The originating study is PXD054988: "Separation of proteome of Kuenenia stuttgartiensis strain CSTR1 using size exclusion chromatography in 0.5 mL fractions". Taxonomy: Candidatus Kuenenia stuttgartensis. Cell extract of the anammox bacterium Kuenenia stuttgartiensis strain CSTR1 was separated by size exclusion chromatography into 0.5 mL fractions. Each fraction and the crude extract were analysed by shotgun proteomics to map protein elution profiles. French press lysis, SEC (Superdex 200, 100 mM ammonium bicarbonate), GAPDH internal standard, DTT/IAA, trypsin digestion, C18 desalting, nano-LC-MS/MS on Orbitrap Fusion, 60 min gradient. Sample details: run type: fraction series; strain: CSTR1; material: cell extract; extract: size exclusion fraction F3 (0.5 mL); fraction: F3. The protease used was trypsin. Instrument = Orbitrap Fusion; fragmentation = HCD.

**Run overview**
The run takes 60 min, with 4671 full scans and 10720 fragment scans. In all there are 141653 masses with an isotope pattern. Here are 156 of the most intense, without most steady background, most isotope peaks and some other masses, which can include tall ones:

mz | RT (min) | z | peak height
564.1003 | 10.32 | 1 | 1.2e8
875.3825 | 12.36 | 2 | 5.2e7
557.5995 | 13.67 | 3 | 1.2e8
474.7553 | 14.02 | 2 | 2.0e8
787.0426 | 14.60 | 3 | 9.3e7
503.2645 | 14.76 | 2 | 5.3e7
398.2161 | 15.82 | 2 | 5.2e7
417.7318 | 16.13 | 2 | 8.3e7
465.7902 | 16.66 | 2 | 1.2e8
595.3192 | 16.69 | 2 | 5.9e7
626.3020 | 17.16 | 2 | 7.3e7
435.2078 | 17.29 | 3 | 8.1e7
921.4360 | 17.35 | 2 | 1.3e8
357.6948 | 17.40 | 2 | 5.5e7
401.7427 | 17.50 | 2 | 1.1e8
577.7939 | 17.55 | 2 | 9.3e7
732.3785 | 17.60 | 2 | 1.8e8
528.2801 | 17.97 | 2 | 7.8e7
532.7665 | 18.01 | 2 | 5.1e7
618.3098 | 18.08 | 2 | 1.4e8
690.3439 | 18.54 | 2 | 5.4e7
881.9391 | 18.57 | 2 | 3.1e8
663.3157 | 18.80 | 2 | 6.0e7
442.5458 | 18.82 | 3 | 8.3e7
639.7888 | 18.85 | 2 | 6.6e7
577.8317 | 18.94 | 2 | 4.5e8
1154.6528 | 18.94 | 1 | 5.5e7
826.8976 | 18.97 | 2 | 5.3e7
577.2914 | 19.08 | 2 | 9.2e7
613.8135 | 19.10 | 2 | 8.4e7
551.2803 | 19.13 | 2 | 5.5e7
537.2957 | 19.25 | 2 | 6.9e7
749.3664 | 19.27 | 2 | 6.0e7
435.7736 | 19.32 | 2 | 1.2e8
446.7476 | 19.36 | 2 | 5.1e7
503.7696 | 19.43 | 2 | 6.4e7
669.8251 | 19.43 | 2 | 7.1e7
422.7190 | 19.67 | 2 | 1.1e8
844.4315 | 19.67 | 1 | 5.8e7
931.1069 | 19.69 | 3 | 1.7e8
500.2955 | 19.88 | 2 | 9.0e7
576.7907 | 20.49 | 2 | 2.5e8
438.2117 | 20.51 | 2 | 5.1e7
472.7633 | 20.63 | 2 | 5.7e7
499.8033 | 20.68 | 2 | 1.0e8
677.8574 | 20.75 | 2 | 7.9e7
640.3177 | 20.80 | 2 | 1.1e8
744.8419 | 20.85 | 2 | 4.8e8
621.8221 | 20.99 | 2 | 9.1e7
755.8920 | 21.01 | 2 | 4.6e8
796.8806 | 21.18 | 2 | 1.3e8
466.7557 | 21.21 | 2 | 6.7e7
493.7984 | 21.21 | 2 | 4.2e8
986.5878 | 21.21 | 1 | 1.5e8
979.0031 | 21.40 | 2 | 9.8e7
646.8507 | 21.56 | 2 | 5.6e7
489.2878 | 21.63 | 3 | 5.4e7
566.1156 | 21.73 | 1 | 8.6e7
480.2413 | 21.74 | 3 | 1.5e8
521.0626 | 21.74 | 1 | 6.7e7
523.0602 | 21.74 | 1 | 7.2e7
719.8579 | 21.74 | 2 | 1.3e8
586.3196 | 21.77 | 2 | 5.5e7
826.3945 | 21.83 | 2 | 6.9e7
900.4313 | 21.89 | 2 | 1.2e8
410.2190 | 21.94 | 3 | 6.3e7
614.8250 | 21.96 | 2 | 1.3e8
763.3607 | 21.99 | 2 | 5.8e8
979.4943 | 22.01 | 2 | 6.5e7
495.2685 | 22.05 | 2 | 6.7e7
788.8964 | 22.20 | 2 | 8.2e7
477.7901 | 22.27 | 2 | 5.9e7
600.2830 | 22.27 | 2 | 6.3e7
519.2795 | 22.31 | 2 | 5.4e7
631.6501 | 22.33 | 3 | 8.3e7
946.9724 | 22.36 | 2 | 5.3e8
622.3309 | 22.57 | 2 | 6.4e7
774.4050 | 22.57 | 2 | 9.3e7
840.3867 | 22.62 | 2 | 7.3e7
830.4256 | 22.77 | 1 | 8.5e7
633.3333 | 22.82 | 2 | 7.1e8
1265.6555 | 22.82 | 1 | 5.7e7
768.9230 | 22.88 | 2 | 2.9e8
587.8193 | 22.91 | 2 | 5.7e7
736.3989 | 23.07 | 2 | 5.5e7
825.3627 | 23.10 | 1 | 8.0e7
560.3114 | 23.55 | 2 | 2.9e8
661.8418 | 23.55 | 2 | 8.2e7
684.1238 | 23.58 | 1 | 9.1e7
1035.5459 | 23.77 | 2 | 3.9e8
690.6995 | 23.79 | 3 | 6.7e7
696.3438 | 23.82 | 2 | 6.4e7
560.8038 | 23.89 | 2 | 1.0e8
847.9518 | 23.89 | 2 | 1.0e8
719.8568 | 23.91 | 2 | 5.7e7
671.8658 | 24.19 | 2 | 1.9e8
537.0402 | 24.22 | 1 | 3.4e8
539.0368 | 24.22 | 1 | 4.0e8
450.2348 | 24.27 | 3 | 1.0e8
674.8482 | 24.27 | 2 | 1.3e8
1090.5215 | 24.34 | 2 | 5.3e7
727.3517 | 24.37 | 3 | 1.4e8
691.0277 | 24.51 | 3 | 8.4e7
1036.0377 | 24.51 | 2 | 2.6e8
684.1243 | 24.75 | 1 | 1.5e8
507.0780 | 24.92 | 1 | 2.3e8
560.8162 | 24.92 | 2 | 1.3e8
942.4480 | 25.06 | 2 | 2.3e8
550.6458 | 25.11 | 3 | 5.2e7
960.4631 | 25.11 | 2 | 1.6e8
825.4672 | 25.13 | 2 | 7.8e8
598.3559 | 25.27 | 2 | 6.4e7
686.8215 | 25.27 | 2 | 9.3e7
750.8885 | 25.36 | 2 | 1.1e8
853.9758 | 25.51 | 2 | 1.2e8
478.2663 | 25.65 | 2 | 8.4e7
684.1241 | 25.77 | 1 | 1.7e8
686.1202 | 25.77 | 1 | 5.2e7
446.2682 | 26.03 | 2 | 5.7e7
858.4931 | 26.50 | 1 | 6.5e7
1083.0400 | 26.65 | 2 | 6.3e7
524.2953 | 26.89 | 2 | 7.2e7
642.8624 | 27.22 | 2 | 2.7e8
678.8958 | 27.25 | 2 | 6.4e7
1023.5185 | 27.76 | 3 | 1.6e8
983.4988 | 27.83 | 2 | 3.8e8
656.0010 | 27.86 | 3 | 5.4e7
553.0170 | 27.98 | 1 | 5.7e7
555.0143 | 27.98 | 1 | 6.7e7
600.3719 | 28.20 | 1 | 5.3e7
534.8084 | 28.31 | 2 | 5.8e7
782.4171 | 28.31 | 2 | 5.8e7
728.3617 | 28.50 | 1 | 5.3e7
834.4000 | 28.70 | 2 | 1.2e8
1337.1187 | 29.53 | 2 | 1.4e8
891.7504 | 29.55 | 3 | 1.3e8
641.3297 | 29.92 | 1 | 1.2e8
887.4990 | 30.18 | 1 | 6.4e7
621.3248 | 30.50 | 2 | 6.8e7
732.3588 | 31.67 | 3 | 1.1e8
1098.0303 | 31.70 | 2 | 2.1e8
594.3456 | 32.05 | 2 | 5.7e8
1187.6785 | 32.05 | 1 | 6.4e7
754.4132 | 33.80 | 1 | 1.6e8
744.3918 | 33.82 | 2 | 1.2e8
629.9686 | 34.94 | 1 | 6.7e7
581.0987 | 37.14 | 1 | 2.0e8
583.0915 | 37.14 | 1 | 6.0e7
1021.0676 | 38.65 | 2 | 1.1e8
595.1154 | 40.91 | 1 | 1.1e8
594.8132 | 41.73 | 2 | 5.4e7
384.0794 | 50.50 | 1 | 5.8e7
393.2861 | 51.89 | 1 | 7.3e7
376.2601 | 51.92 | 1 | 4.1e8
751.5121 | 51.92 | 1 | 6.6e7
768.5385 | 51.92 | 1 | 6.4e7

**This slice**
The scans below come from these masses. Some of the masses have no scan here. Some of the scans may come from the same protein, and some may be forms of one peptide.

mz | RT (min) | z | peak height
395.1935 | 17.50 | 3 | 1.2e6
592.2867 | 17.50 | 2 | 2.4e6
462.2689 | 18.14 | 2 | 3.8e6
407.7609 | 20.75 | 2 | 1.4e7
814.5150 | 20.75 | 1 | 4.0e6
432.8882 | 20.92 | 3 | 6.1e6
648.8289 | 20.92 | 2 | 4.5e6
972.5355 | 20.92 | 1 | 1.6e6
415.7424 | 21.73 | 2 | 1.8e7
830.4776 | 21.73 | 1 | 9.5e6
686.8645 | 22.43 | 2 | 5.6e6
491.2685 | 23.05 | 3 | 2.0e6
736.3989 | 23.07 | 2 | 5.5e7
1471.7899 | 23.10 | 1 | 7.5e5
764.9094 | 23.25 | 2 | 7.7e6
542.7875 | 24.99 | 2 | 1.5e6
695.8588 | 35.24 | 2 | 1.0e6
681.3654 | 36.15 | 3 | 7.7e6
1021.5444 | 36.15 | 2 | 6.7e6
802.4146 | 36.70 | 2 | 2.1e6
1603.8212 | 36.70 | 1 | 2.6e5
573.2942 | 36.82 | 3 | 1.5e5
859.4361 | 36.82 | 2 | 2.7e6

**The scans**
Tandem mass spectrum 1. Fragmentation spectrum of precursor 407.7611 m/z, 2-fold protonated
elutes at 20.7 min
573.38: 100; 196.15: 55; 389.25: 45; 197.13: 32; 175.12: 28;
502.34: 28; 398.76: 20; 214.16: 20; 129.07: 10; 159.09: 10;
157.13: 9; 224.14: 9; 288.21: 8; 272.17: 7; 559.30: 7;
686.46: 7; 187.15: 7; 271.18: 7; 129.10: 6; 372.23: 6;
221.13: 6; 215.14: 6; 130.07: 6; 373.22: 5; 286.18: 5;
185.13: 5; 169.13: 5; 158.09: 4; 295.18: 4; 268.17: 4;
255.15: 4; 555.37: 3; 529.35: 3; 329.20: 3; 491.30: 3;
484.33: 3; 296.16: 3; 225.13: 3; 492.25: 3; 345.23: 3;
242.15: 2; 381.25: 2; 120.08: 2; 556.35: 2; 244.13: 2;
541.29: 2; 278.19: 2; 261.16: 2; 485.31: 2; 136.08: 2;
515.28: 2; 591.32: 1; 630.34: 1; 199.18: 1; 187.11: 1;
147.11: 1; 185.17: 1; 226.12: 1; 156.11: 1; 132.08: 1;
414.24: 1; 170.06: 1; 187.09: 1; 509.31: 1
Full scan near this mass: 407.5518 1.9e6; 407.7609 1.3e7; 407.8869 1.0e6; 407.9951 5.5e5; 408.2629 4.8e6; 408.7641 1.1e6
Hits:
* QIALTIR (confidence 0.99)
From: Small ribosomal subunit protein uS7 (rpsG, Q1Q142, Kuenenia stuttgartiensis)
Fragment matches: y5 573.38 | y3 389.25 | internal-LT-H2O 197.13 | y1 175.12 | y4 502.34 | precursor-H2O(2+) 398.76 | a2 214.16 | internal-IA-CO 157.13 | b2-H2O 224.14 | y2 288.21 | y6 686.46 | internal-LT-CO 187.15 | y2-NH3 271.18 | y3-NH3 372.23 | internal-LT 215.14 | internal-ALT 286.18 | internal-IA 185.13 | y1-NH3 158.09 | b3-H2O 295.18 | internal-ALT-H2O 268.17 | y5-H2O 555.37 | y4-H2O 484.33 | b3-NH3 296.16 | b2-NH3 225.13 | b2 242.15 | y5-NH3 556.35 | y5-H2O(2+) 278.19 | y4-NH3 485.31 | b5-H2O 509.31

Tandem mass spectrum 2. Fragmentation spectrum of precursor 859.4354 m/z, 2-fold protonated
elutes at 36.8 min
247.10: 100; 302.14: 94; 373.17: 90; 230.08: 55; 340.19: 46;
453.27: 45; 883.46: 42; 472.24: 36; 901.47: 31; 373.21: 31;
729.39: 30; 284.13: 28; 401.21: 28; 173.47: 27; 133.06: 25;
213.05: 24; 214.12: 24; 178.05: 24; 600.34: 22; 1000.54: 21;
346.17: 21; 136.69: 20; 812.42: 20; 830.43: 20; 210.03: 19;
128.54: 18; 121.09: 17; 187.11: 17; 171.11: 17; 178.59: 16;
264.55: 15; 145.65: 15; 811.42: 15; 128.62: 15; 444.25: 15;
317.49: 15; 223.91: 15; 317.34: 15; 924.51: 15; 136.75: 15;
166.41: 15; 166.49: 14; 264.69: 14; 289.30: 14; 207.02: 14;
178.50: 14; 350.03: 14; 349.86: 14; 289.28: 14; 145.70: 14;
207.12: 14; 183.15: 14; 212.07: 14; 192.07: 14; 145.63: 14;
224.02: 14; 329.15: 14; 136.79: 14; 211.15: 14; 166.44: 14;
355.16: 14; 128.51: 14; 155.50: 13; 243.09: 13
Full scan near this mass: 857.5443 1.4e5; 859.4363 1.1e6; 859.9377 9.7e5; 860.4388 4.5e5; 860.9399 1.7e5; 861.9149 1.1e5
Hits:
* VSDVAPIELFETAVNN (confidence 0.99)
From: Small ribosomal subunit protein uS7 (rpsG, Q1Q142, Kuenenia stuttgartiensis)
Fragment matches: y2 247.10 | b3 302.14 | internal-SDVA 373.17 | y2-NH3 230.08 | internal-PIE 340.19 | internal-PIEL 453.27 | b5 472.24 | a4 373.21 | internal-PIELFE 729.39 | b3-H2O 284.13 | b4 401.21 | y1 133.06 | internal-PIELF 600.34 | y3 346.17 | b2 187.11 | b8 811.42 | a5 444.25 | b9 924.51 | y3-NH3 329.15

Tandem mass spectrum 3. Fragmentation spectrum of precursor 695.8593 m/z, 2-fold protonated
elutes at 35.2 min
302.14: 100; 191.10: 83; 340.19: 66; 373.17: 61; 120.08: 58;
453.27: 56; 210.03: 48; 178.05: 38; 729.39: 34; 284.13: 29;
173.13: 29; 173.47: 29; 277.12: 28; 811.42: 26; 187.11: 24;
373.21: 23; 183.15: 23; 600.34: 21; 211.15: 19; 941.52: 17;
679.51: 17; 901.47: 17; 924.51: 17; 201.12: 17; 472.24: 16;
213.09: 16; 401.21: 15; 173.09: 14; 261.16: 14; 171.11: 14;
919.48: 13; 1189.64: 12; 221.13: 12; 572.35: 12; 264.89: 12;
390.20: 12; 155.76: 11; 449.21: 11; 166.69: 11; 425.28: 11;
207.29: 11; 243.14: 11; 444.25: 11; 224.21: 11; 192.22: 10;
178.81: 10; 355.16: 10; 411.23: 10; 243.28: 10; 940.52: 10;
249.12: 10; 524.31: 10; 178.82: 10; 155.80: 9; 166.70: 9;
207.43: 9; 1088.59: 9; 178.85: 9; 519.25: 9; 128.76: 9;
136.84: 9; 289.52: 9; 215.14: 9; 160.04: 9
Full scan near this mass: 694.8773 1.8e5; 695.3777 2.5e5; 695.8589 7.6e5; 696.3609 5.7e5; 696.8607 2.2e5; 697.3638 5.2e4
Compared with scan 2, this peptide measures about 327.15 Da lighter. The peaks in common include that scan's b2, b3, b4, b5, b8 and b9.
Hits:
* VSDVAPIELFETA (confidence 0.99)
From: Small ribosomal subunit protein uS7 (rpsG, Q1Q142, Kuenenia stuttgartiensis)
Fragment matches: b3 302.14 | y2 191.10 | internal-PIE 340.19 | internal-SDVA 373.17 | immonium F 120.08 | internal-PIEL 453.27 | internal-PIELFE 729.39 | b3-H2O 284.13 | b8 811.42 | b2 187.11 | a4 373.21 | internal-PIELF 600.34 | y8-H2O 901.47 | b9 924.51 | b5 472.24 | b4 401.21 | y2-H2O 173.09 | y8 919.48 | internal-ELF 390.20 | y4-H2O 449.21 | a5 444.25 | internal-APIE 411.23 | internal-ELFE 519.25

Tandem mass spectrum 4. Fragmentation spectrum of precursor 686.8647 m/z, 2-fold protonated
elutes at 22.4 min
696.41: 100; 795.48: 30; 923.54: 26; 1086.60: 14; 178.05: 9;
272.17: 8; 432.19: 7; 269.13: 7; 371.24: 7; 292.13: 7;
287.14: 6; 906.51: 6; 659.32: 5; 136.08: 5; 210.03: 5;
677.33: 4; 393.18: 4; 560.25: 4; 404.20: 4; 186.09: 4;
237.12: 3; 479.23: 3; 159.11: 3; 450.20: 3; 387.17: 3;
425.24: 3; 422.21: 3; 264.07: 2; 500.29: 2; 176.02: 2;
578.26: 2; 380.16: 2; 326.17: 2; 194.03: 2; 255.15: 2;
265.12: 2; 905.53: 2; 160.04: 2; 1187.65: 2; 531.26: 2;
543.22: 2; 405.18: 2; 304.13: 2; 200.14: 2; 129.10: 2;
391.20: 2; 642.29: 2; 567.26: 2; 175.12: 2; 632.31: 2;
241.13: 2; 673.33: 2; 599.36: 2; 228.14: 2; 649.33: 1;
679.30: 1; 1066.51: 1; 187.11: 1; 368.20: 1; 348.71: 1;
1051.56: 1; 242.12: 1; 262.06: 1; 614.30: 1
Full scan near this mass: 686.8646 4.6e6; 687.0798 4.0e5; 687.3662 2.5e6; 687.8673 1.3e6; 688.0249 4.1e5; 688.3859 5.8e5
Hits:
* GGATYQVPVEVPR (confidence 0.99)
From: Small ribosomal subunit protein uS7 (rpsG, Q1Q142, Kuenenia stuttgartiensis)
Fragment matches: y6 696.41 | y7 795.48 | y8 923.54 | y9 1086.60 | y2 272.17 | b5-H2O 432.19 | b4-H2O 269.13 | y3 371.24 | internal-YQ 292.13 | b4 287.14 | y8-NH3 906.51 | b7-H2O 659.32 | immonium Y 136.08 | b7 677.33 | internal-TYQ 393.18 | b6-H2O 560.25 | b3 186.09 | internal-TY-CO 237.12 | b5 450.20 | internal-VPVE 425.24 | a5 422.21 | y4 500.29 | b6 578.26 | internal-PVE 326.17 | y2-NH3 255.15 | internal-TY 265.12 | y8-H2O 905.53 | y10 1187.65 | internal-QV-CO 200.14 | internal-YQV 391.20 | y1 175.12 | y5 599.36 | internal-QV 228.14 | a7 649.33 | y6(2+) 348.71

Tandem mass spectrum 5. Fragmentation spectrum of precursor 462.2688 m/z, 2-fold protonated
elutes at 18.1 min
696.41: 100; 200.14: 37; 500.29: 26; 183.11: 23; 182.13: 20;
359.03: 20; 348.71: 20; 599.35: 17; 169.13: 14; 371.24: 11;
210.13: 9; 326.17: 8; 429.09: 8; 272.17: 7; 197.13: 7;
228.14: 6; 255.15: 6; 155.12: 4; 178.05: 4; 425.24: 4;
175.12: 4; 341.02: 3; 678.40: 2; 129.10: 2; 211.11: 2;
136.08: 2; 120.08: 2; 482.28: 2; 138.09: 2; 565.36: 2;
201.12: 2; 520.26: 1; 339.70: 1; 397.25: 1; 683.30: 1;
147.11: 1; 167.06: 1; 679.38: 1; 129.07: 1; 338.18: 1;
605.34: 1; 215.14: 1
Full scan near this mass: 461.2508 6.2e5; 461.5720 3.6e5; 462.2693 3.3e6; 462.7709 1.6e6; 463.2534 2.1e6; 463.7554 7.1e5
Compared with scan 4, the neutral mass is about 449.19 Da lighter. Shared peaks include that scan's y1, y2, y3, y4, y5, y6 and y6(2+). Moved by the same mass: scan 4's b7 to 228.14 (b2 here).
Hits:
* QVPVEVPR (confidence 0.99)
From: Small ribosomal subunit protein uS7 (rpsG, Q1Q142, Kuenenia stuttgartiensis)
Fragment matches: y6 696.41 | a2 200.14 | y4 500.29 | y6(2+) 348.71 | y5 599.35 | internal-VP-CO 169.13 | y3 371.24 | b2-H2O 210.13 | internal-PVE 326.17 | y2 272.17 | internal-VP 197.13 | b2 228.14 | y2-NH3 255.15 | internal-VPVE 425.24 | y1 175.12 | y6-H2O 678.40 | b2-NH3 211.11 | y4-H2O 482.28 | y6-H2O(2+) 339.70 | y6-NH3 679.38

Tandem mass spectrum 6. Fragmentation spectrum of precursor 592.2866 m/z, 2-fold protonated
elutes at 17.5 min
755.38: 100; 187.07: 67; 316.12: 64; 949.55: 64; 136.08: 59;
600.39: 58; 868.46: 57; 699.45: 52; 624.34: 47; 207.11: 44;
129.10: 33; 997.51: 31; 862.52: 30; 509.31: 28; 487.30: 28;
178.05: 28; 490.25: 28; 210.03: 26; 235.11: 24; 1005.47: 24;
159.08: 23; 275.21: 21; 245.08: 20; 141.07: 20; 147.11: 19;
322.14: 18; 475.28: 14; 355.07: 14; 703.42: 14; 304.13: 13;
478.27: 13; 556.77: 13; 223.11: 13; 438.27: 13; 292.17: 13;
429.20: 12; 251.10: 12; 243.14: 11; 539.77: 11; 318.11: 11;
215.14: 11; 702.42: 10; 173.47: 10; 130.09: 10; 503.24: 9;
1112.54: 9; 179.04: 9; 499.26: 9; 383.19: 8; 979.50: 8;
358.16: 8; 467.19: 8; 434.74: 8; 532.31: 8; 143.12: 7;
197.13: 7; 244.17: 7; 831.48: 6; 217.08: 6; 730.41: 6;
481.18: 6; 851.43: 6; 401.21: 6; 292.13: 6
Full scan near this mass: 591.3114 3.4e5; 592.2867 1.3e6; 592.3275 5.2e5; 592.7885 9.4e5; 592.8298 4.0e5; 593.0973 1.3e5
Hits:
* ADELMDAYKK (confidence 0.99)
From: Small ribosomal subunit protein uS7 (rpsG, Q1Q142, Kuenenia stuttgartiensis)
Fragment matches: y6 755.38 | b2 187.07 | b3 316.12 | immonium Y 136.08 | y7 868.46 | y5 624.34 | internal-AY-CO 207.11 | y1-H2O 129.10 | y8 997.51 | y4 509.31 | y8-H2O(2+) 490.25 | internal-AY 235.11 | a2 159.08 | y2 275.21 | internal-DE 245.08 | y1 147.11 | y9(2+) 556.77 | y3 438.27 | internal-YK 292.17 | b4 429.20 | internal-EL 243.14 | internal-MDA 318.11 | internal-EL-CO 215.14 | y1-NH3 130.09 | y9 1112.54 | y8(2+) 499.26 | y8-H2O 979.50 | internal-DEL 358.16 | y7(2+) 434.74 | internal-DE-CO 217.08 | internal-MDAY 481.18 | y7-NH3 851.43 | a4 401.21

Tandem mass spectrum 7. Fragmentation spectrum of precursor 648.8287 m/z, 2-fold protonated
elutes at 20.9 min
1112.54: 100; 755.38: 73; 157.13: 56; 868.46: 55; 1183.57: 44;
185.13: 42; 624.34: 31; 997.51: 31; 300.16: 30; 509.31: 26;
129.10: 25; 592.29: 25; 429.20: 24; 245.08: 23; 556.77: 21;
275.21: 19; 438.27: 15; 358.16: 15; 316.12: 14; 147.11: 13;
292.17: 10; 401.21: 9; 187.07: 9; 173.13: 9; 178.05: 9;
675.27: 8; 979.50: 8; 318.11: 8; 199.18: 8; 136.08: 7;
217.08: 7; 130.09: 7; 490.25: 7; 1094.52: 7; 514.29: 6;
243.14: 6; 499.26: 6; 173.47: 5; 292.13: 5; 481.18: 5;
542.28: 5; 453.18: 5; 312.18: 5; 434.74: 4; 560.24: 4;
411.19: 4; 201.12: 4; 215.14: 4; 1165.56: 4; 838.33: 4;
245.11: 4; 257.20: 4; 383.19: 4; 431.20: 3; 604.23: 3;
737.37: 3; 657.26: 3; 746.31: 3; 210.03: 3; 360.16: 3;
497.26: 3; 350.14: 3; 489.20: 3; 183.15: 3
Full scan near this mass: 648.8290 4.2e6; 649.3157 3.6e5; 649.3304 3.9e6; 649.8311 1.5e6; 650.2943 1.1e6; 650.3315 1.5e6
Relative to scan 6, the neutral mass is about 113.08 Da heavier. Shared peaks include that scan's y5, y6, y7, y7(2+), y8, y8(2+), y9 and y9(2+). Moved by the same mass: scan 6's b2 to 300.16 (b3 here), b3 to 429.20 (b4 here), b4 to 542.28 (b5 here).
Hits:
* LADELMDAYKK (confidence 0.99)
From: Small ribosomal subunit protein uS7 (rpsG, Q1Q142, Kuenenia stuttgartiensis)
Fragment matches: y9 1112.54 | y6 755.38 | a2 157.13 | y7 868.46 | y10 1183.57 | b2 185.13 | y5 624.34 | y8 997.51 | b3 300.16 | y4 509.31 | y1-H2O 129.10 | y10(2+) 592.29 | b4 429.20 | internal-DE 245.08 | y9(2+) 556.77 | y2 275.21 | y3 438.27 | internal-DEL 358.16 | internal-ADE 316.12 | y1 147.11 | internal-YK 292.17 | a4 401.21 | internal-AD 187.07 | y8-H2O 979.50 | internal-MDA 318.11 | immonium Y 136.08 | internal-DE-CO 217.08 | y1-NH3 130.09 | y8-H2O(2+) 490.25 | y9-H2O 1094.52 | a5 514.29 | internal-EL 243.14 | y8(2+) 499.26 | internal-MDAY 481.18 | b5 542.28 | y7(2+) 434.74 | b4-H2O 411.19 | internal-EL-CO 215.14 | y10-H2O 1165.56 | y2-H2O 257.20 | internal-LMDA 431.20 | y6-H2O 737.37 | internal-LMD 360.16 | internal-DAY 350.14 | internal-DELM 489.20

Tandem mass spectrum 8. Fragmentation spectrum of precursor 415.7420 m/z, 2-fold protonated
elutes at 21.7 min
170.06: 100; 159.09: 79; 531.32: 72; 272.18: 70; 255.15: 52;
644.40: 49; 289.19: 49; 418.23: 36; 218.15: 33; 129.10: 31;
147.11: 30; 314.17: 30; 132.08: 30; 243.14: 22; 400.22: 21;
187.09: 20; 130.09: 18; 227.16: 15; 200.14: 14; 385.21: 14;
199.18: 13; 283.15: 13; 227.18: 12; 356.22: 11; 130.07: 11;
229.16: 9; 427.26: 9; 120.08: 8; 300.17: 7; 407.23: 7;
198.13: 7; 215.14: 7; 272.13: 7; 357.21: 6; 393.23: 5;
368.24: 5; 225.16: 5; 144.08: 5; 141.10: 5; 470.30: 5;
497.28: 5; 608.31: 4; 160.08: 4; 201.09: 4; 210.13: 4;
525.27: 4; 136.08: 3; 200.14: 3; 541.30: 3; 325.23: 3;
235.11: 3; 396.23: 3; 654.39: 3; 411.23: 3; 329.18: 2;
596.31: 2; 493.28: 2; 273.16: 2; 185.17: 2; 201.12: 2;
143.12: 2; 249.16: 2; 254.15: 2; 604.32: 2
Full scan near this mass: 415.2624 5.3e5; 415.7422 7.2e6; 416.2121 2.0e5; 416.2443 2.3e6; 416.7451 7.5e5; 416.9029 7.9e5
Hits:
* WIIEAAK (confidence 0.99)
From: Small ribosomal subunit protein uS7 (rpsG, Q1Q142, Kuenenia stuttgartiensis)
Fragment matches: immonium W 159.09 | y5 531.32 | a2 272.18 | y6 644.40 | y3 289.19 | y4 418.23 | y2 218.15 | y1-H2O 129.10 | y1 147.11 | internal-IEA 314.17 | internal-IE 243.14 | y4-H2O 400.22 | y1-NH3 130.09 | internal-IEAA 385.21 | internal-II-CO 199.18 | internal-II 227.18 | internal-IIE 356.22 | internal-IIEA 427.26 | b2 300.17 | precursor-NH3(2+) 407.23 | internal-IE-CO 215.14 | internal-EAA 272.13 | internal-EA 201.09 | y2-H2O 200.14 | y2-NH3 201.12

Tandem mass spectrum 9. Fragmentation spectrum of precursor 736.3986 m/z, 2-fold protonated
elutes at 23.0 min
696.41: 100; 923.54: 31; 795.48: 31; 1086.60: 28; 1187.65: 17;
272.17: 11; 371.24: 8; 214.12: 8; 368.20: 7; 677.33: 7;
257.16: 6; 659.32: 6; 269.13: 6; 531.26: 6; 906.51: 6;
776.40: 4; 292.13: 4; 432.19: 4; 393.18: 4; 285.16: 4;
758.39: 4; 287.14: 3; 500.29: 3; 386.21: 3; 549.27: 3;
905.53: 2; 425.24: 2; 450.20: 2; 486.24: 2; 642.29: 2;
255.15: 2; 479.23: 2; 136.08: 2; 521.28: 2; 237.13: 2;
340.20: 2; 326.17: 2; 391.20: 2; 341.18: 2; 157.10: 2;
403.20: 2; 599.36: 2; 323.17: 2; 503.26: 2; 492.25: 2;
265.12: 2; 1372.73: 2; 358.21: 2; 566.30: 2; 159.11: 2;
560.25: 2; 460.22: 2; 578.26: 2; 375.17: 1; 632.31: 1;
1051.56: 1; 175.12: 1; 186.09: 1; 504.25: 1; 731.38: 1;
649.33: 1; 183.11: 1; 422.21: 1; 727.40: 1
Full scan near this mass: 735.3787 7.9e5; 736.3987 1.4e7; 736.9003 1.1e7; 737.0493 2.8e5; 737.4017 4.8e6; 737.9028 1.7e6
Relative to scan 4, this peptide measures about 99.07 Da heavier. Shared peaks include scan 4's y3, y4, y5, y6, y7, y8, y9 and y10. Shifted by that mass: that scan's b3 to 285.16 (b4 here), b4 to 386.21 (b5 here), b5 to 549.27 (b6 here), b6 to 677.33 (b7 here), b7 to 776.40 (b8 here).
Hits:
* VGGATYQVPVEVPR (confidence 0.99)
From: Small ribosomal subunit protein uS7 (rpsG, Q1Q142, Kuenenia stuttgartiensis)
Fragment matches: y6 696.41 | y8 923.54 | y7 795.48 | y9 1086.60 | y10 1187.65 | y2 272.17 | y3 371.24 | b3 214.12 | b5-H2O 368.20 | b7 677.33 | a4 257.16 | b7-H2O 659.32 | b6-H2O 531.26 | y8-NH3 906.51 | b8 776.40 | internal-YQ 292.13 | internal-TYQ 393.18 | b4 285.16 | b8-H2O 758.39 | internal-GGAT 287.14 | y4 500.29 | b5 386.21 | b6 549.27 | y8-H2O 905.53 | internal-VPVE 425.24 | y2-NH3 255.15 | immonium Y 136.08 | a6 521.28 | internal-TY-CO 237.13 | internal-PVE 326.17 | internal-YQV 391.20 | b2 157.10 | y5 599.36 | internal-TYQV 492.25 | internal-TY 265.12 | y13 1372.73 | a5 358.21 | internal-TYQ-H2O 375.17 | y1 175.12 | internal-GGA 186.09 | a7 649.33 | precursor-H2O(2+) 727.40

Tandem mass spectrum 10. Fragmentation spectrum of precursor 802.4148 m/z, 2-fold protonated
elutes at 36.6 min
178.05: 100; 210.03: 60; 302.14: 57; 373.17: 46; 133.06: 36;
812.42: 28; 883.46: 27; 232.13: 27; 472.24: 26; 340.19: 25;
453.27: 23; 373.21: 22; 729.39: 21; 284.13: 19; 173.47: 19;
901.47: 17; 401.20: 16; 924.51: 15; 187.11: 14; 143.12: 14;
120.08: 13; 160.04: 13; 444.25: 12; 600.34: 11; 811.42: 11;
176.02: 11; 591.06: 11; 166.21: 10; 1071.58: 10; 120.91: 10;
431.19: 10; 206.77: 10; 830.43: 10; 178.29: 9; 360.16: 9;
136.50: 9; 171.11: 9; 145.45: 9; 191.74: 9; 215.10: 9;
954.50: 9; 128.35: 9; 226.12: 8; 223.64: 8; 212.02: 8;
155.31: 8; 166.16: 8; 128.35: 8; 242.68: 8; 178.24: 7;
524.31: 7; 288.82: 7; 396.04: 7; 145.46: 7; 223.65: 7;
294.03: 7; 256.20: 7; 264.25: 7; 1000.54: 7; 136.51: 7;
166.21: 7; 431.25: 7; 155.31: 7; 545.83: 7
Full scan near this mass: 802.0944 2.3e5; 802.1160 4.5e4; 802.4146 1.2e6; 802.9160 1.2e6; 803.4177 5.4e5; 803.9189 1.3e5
Against scan 2, this peptide measures about 114.04 Da lighter. Shared peaks include scan 2's b2, b3, b4, b5, b8, b9 and y1. Shifted by that mass: that scan's y3 to 232.13 (y2 here).
Hits:
* VSDVAPIELFETAVN (confidence 0.99)
From: Small ribosomal subunit protein uS7 (rpsG, Q1Q142, Kuenenia stuttgartiensis)
Fragment matches: b3 302.14 | internal-SDVA 373.17 | y1 133.06 | y2 232.13 | b5 472.24 | internal-PIE 340.19 | internal-PIEL 453.27 | a4 373.21 | internal-PIELFE 729.39 | b3-H2O 284.13 | b4 401.20 | b9 924.51 | b2 187.11 | immonium F 120.08 | a5 444.25 | internal-PIELF 600.34 | b8 811.42 | b10 1071.58 | y2-NH3 215.10

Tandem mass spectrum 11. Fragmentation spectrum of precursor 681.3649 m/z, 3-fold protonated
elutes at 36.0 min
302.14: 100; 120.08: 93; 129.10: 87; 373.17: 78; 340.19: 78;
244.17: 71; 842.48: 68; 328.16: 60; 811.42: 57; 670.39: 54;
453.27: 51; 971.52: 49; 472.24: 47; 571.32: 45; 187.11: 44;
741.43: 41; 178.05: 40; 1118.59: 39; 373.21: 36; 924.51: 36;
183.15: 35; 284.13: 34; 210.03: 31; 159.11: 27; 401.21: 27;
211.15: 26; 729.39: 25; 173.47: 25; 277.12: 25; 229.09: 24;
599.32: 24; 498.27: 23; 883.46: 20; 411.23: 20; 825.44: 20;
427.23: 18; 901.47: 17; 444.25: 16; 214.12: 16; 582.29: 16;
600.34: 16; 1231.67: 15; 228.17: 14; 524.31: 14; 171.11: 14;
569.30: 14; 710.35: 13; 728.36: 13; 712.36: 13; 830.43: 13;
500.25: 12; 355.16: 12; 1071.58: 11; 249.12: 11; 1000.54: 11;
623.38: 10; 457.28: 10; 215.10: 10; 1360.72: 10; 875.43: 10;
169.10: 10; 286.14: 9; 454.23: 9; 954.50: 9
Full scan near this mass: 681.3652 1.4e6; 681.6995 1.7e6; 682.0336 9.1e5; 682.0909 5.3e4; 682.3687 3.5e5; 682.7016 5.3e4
Against scan 2, this peptide measures about 324.22 Da heavier. Recurring here: scan 2's b2, b3, b4, b5, b8 and b9. Moved by the same mass: scan 2's y1 to 457.28 (y4 here), y2 to 571.32 (y5 here), y3 to 670.39 (y6 here).
Hits:
* VSDVAPIELFETAVNNVKP (confidence 0.99)
From: Small ribosomal subunit protein uS7 (rpsG, Q1Q142, Kuenenia stuttgartiensis)
Fragment matches: b3 302.14 | immonium F 120.08 | internal-SDVA 373.17 | internal-PIE 340.19 | y2 244.17 | y8 842.48 | internal-VNN 328.16 | b8 811.42 | y6 670.39 | internal-PIEL 453.27 | y9 971.52 | b5 472.24 | y5 571.32 | b2 187.11 | y7 741.43 | y10 1118.59 | a4 373.21 | b9 924.51 | internal-PI-CO 183.15 | b3-H2O 284.13 | a2 159.11 | b4 401.21 | internal-PI 211.15 | internal-PIELFE 729.39 | internal-FE 277.12 | internal-NN 229.09 | internal-APIE 411.23 | internal-VNNV 427.23 | a5 444.25 | internal-VN 214.12 | internal-PIELF 600.34 | y11 1231.67 | internal-VK 228.17 | internal-VA 171.11 | b6 569.30 | b10 1071.58 | internal-FE-CO 249.12 | y4 457.28 | internal-DV 215.10 | y12 1360.72 | b2-H2O 169.10 | internal-DVA 286.14 | b5-H2O 454.23 | y9-NH3 954.50

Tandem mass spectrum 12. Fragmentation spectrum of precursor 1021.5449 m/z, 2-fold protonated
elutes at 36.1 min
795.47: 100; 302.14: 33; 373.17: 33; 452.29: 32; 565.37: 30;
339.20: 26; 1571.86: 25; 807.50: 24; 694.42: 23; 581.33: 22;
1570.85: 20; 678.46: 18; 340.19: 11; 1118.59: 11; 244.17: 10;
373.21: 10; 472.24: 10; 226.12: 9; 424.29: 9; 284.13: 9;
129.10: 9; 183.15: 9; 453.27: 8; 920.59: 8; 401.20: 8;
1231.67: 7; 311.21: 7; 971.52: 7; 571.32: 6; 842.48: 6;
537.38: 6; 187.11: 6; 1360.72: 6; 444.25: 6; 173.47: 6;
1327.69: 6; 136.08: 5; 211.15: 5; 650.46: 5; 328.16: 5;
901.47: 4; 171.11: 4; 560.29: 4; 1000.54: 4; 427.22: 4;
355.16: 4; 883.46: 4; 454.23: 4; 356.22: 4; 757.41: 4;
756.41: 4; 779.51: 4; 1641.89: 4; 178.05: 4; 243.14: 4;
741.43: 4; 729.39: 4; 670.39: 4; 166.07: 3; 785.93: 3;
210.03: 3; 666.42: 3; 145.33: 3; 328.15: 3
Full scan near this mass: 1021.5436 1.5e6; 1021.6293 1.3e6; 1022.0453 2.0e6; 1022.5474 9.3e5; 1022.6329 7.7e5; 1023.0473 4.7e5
The same neutral mass as scan 11, in a different charge state and at about the same time. The peaks in common include scan 11's y5, y6, y7, y8, y9, y10, y11 and y12.
Hits:
* VSDVAPIELFETAVNNVKP (confidence 0.99)
From: Small ribosomal subunit protein uS7 (rpsG, Q1Q142, Kuenenia stuttgartiensis)
Fragment matches: b3 302.14 | internal-SDVA 373.17 | y14 13C 1571.86 | y14 1570.85 | internal-PIE 340.19 | y10 1118.59 | y2 244.17 | a4 373.21 | b5 472.24 | b3-H2O 284.13 | internal-PIEL 453.27 | b4 401.20 | y11 1231.67 | y9 971.52 | y5 571.32 | y8 842.48 | b2 187.11 | y12 1360.72 | a5 444.25 | internal-VNN 328.16 | b5-H2O 454.23 | internal-IEL 356.22 | y15 1641.89 | y7 741.43 | internal-PIELFE 729.39 | y6 670.39 | y14(2+) 785.93

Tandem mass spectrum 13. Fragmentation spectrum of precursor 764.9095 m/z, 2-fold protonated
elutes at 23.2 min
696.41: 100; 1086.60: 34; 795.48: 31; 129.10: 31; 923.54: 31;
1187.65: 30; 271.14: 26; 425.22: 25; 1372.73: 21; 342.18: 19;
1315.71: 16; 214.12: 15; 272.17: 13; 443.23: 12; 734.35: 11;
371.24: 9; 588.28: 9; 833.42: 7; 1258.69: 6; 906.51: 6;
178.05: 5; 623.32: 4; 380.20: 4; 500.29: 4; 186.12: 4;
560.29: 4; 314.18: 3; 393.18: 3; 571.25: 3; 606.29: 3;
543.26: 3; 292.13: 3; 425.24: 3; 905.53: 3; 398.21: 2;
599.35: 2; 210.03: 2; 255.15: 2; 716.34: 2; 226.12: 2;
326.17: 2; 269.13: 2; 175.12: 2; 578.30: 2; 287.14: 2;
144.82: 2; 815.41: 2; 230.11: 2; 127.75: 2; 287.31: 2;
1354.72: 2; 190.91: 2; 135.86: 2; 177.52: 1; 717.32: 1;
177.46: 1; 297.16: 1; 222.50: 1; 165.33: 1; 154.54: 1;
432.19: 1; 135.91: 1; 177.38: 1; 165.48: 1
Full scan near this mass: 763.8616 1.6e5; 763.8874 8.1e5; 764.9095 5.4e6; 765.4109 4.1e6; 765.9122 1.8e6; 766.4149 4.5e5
Against scan 9, the neutral mass is about 57.02 Da heavier. Shared peaks include that scan's y4, y5, y6, y7, y8, y9, y10 and y13. Moved by the same mass: that scan's b2 to 214.12, b3 to 271.14, b4 to 342.18, b5 to 443.23, b6 to 606.29.
Hits:
* [Carbamidomethyl]-VGGATYQVPVEVPR (confidence 0.85)
From: Small ribosomal subunit protein uS7 (rpsG, Q1Q142, Kuenenia stuttgartiensis)
Fragment matches: y6 696.41 | y9 1086.60 | y7 795.48 | a1 129.10 | y8 923.54 | y10 1187.65 | b3 271.14 | b5-H2O 425.22 | y13 1372.73 | b4 342.18 | y12 1315.71 | b2 214.12 | y2 272.17 | b5 443.23 | b7 734.35 | y3 371.24 | b6-H2O 588.28 | b8 833.42 | y11 1258.69 | y8-NH3 906.51 | y4 500.29 | a2 186.12 | a4 314.18 | internal-TYQ 393.18 | b6 606.29 | internal-YQ 292.13 | internal-VPVE 425.24 | y8-H2O 905.53 | y5 599.35 | y2-NH3 255.15 | b7-H2O 716.34 | internal-PVE 326.17 | y1 175.12 | a6 578.30 | internal-GGAT 287.14 | b8-H2O 815.41 | internal-GAT 230.11 | b13 1354.72 | b7-NH3 717.32

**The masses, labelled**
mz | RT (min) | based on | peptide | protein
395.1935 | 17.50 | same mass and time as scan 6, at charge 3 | ADELMDAYKK | rpsG
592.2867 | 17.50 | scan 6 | ADELMDAYKK | rpsG
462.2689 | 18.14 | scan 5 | QVPVEVPR | rpsG
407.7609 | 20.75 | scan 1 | QIALTIR | rpsG
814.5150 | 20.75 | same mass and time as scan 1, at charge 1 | QIALTIR | rpsG
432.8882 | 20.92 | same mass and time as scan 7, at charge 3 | LADELMDAYKK | rpsG
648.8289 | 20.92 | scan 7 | LADELMDAYKK | rpsG
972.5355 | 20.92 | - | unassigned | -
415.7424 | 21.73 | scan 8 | WIIEAAK | rpsG
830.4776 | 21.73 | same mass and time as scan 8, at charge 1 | WIIEAAK | rpsG
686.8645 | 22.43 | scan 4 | GGATYQVPVEVPR | rpsG
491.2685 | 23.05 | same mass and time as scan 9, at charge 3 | VGGATYQVPVEVPR | rpsG
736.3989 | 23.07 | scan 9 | VGGATYQVPVEVPR | rpsG
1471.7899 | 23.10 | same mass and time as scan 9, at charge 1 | VGGATYQVPVEVPR | rpsG
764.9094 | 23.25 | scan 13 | [Carbamidomethyl]-VGGATYQVPVEVPR | rpsG
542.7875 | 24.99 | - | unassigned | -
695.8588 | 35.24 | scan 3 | VSDVAPIELFETA | rpsG
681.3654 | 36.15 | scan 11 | VSDVAPIELFETAVNNVKP | rpsG
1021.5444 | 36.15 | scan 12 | VSDVAPIELFETAVNNVKP | rpsG
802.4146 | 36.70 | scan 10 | VSDVAPIELFETAVN | rpsG
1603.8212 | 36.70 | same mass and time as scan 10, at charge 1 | VSDVAPIELFETAVN | rpsG
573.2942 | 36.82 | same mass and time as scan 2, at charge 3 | VSDVAPIELFETAVNN | rpsG
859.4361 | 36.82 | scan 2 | VSDVAPIELFETAVNN | rpsG

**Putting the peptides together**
- Scans 1, 2, 3, 4, 5, 6, 7, 8, 9, 10, 11, 12 and 13: 11 peptides of Small ribosomal subunit protein uS7 (rpsG, Q1Q142, Kuenenia stuttgartiensis). These scans cover residues 54-72, 81-94, 97-110 and 121-131 of its 160 residues.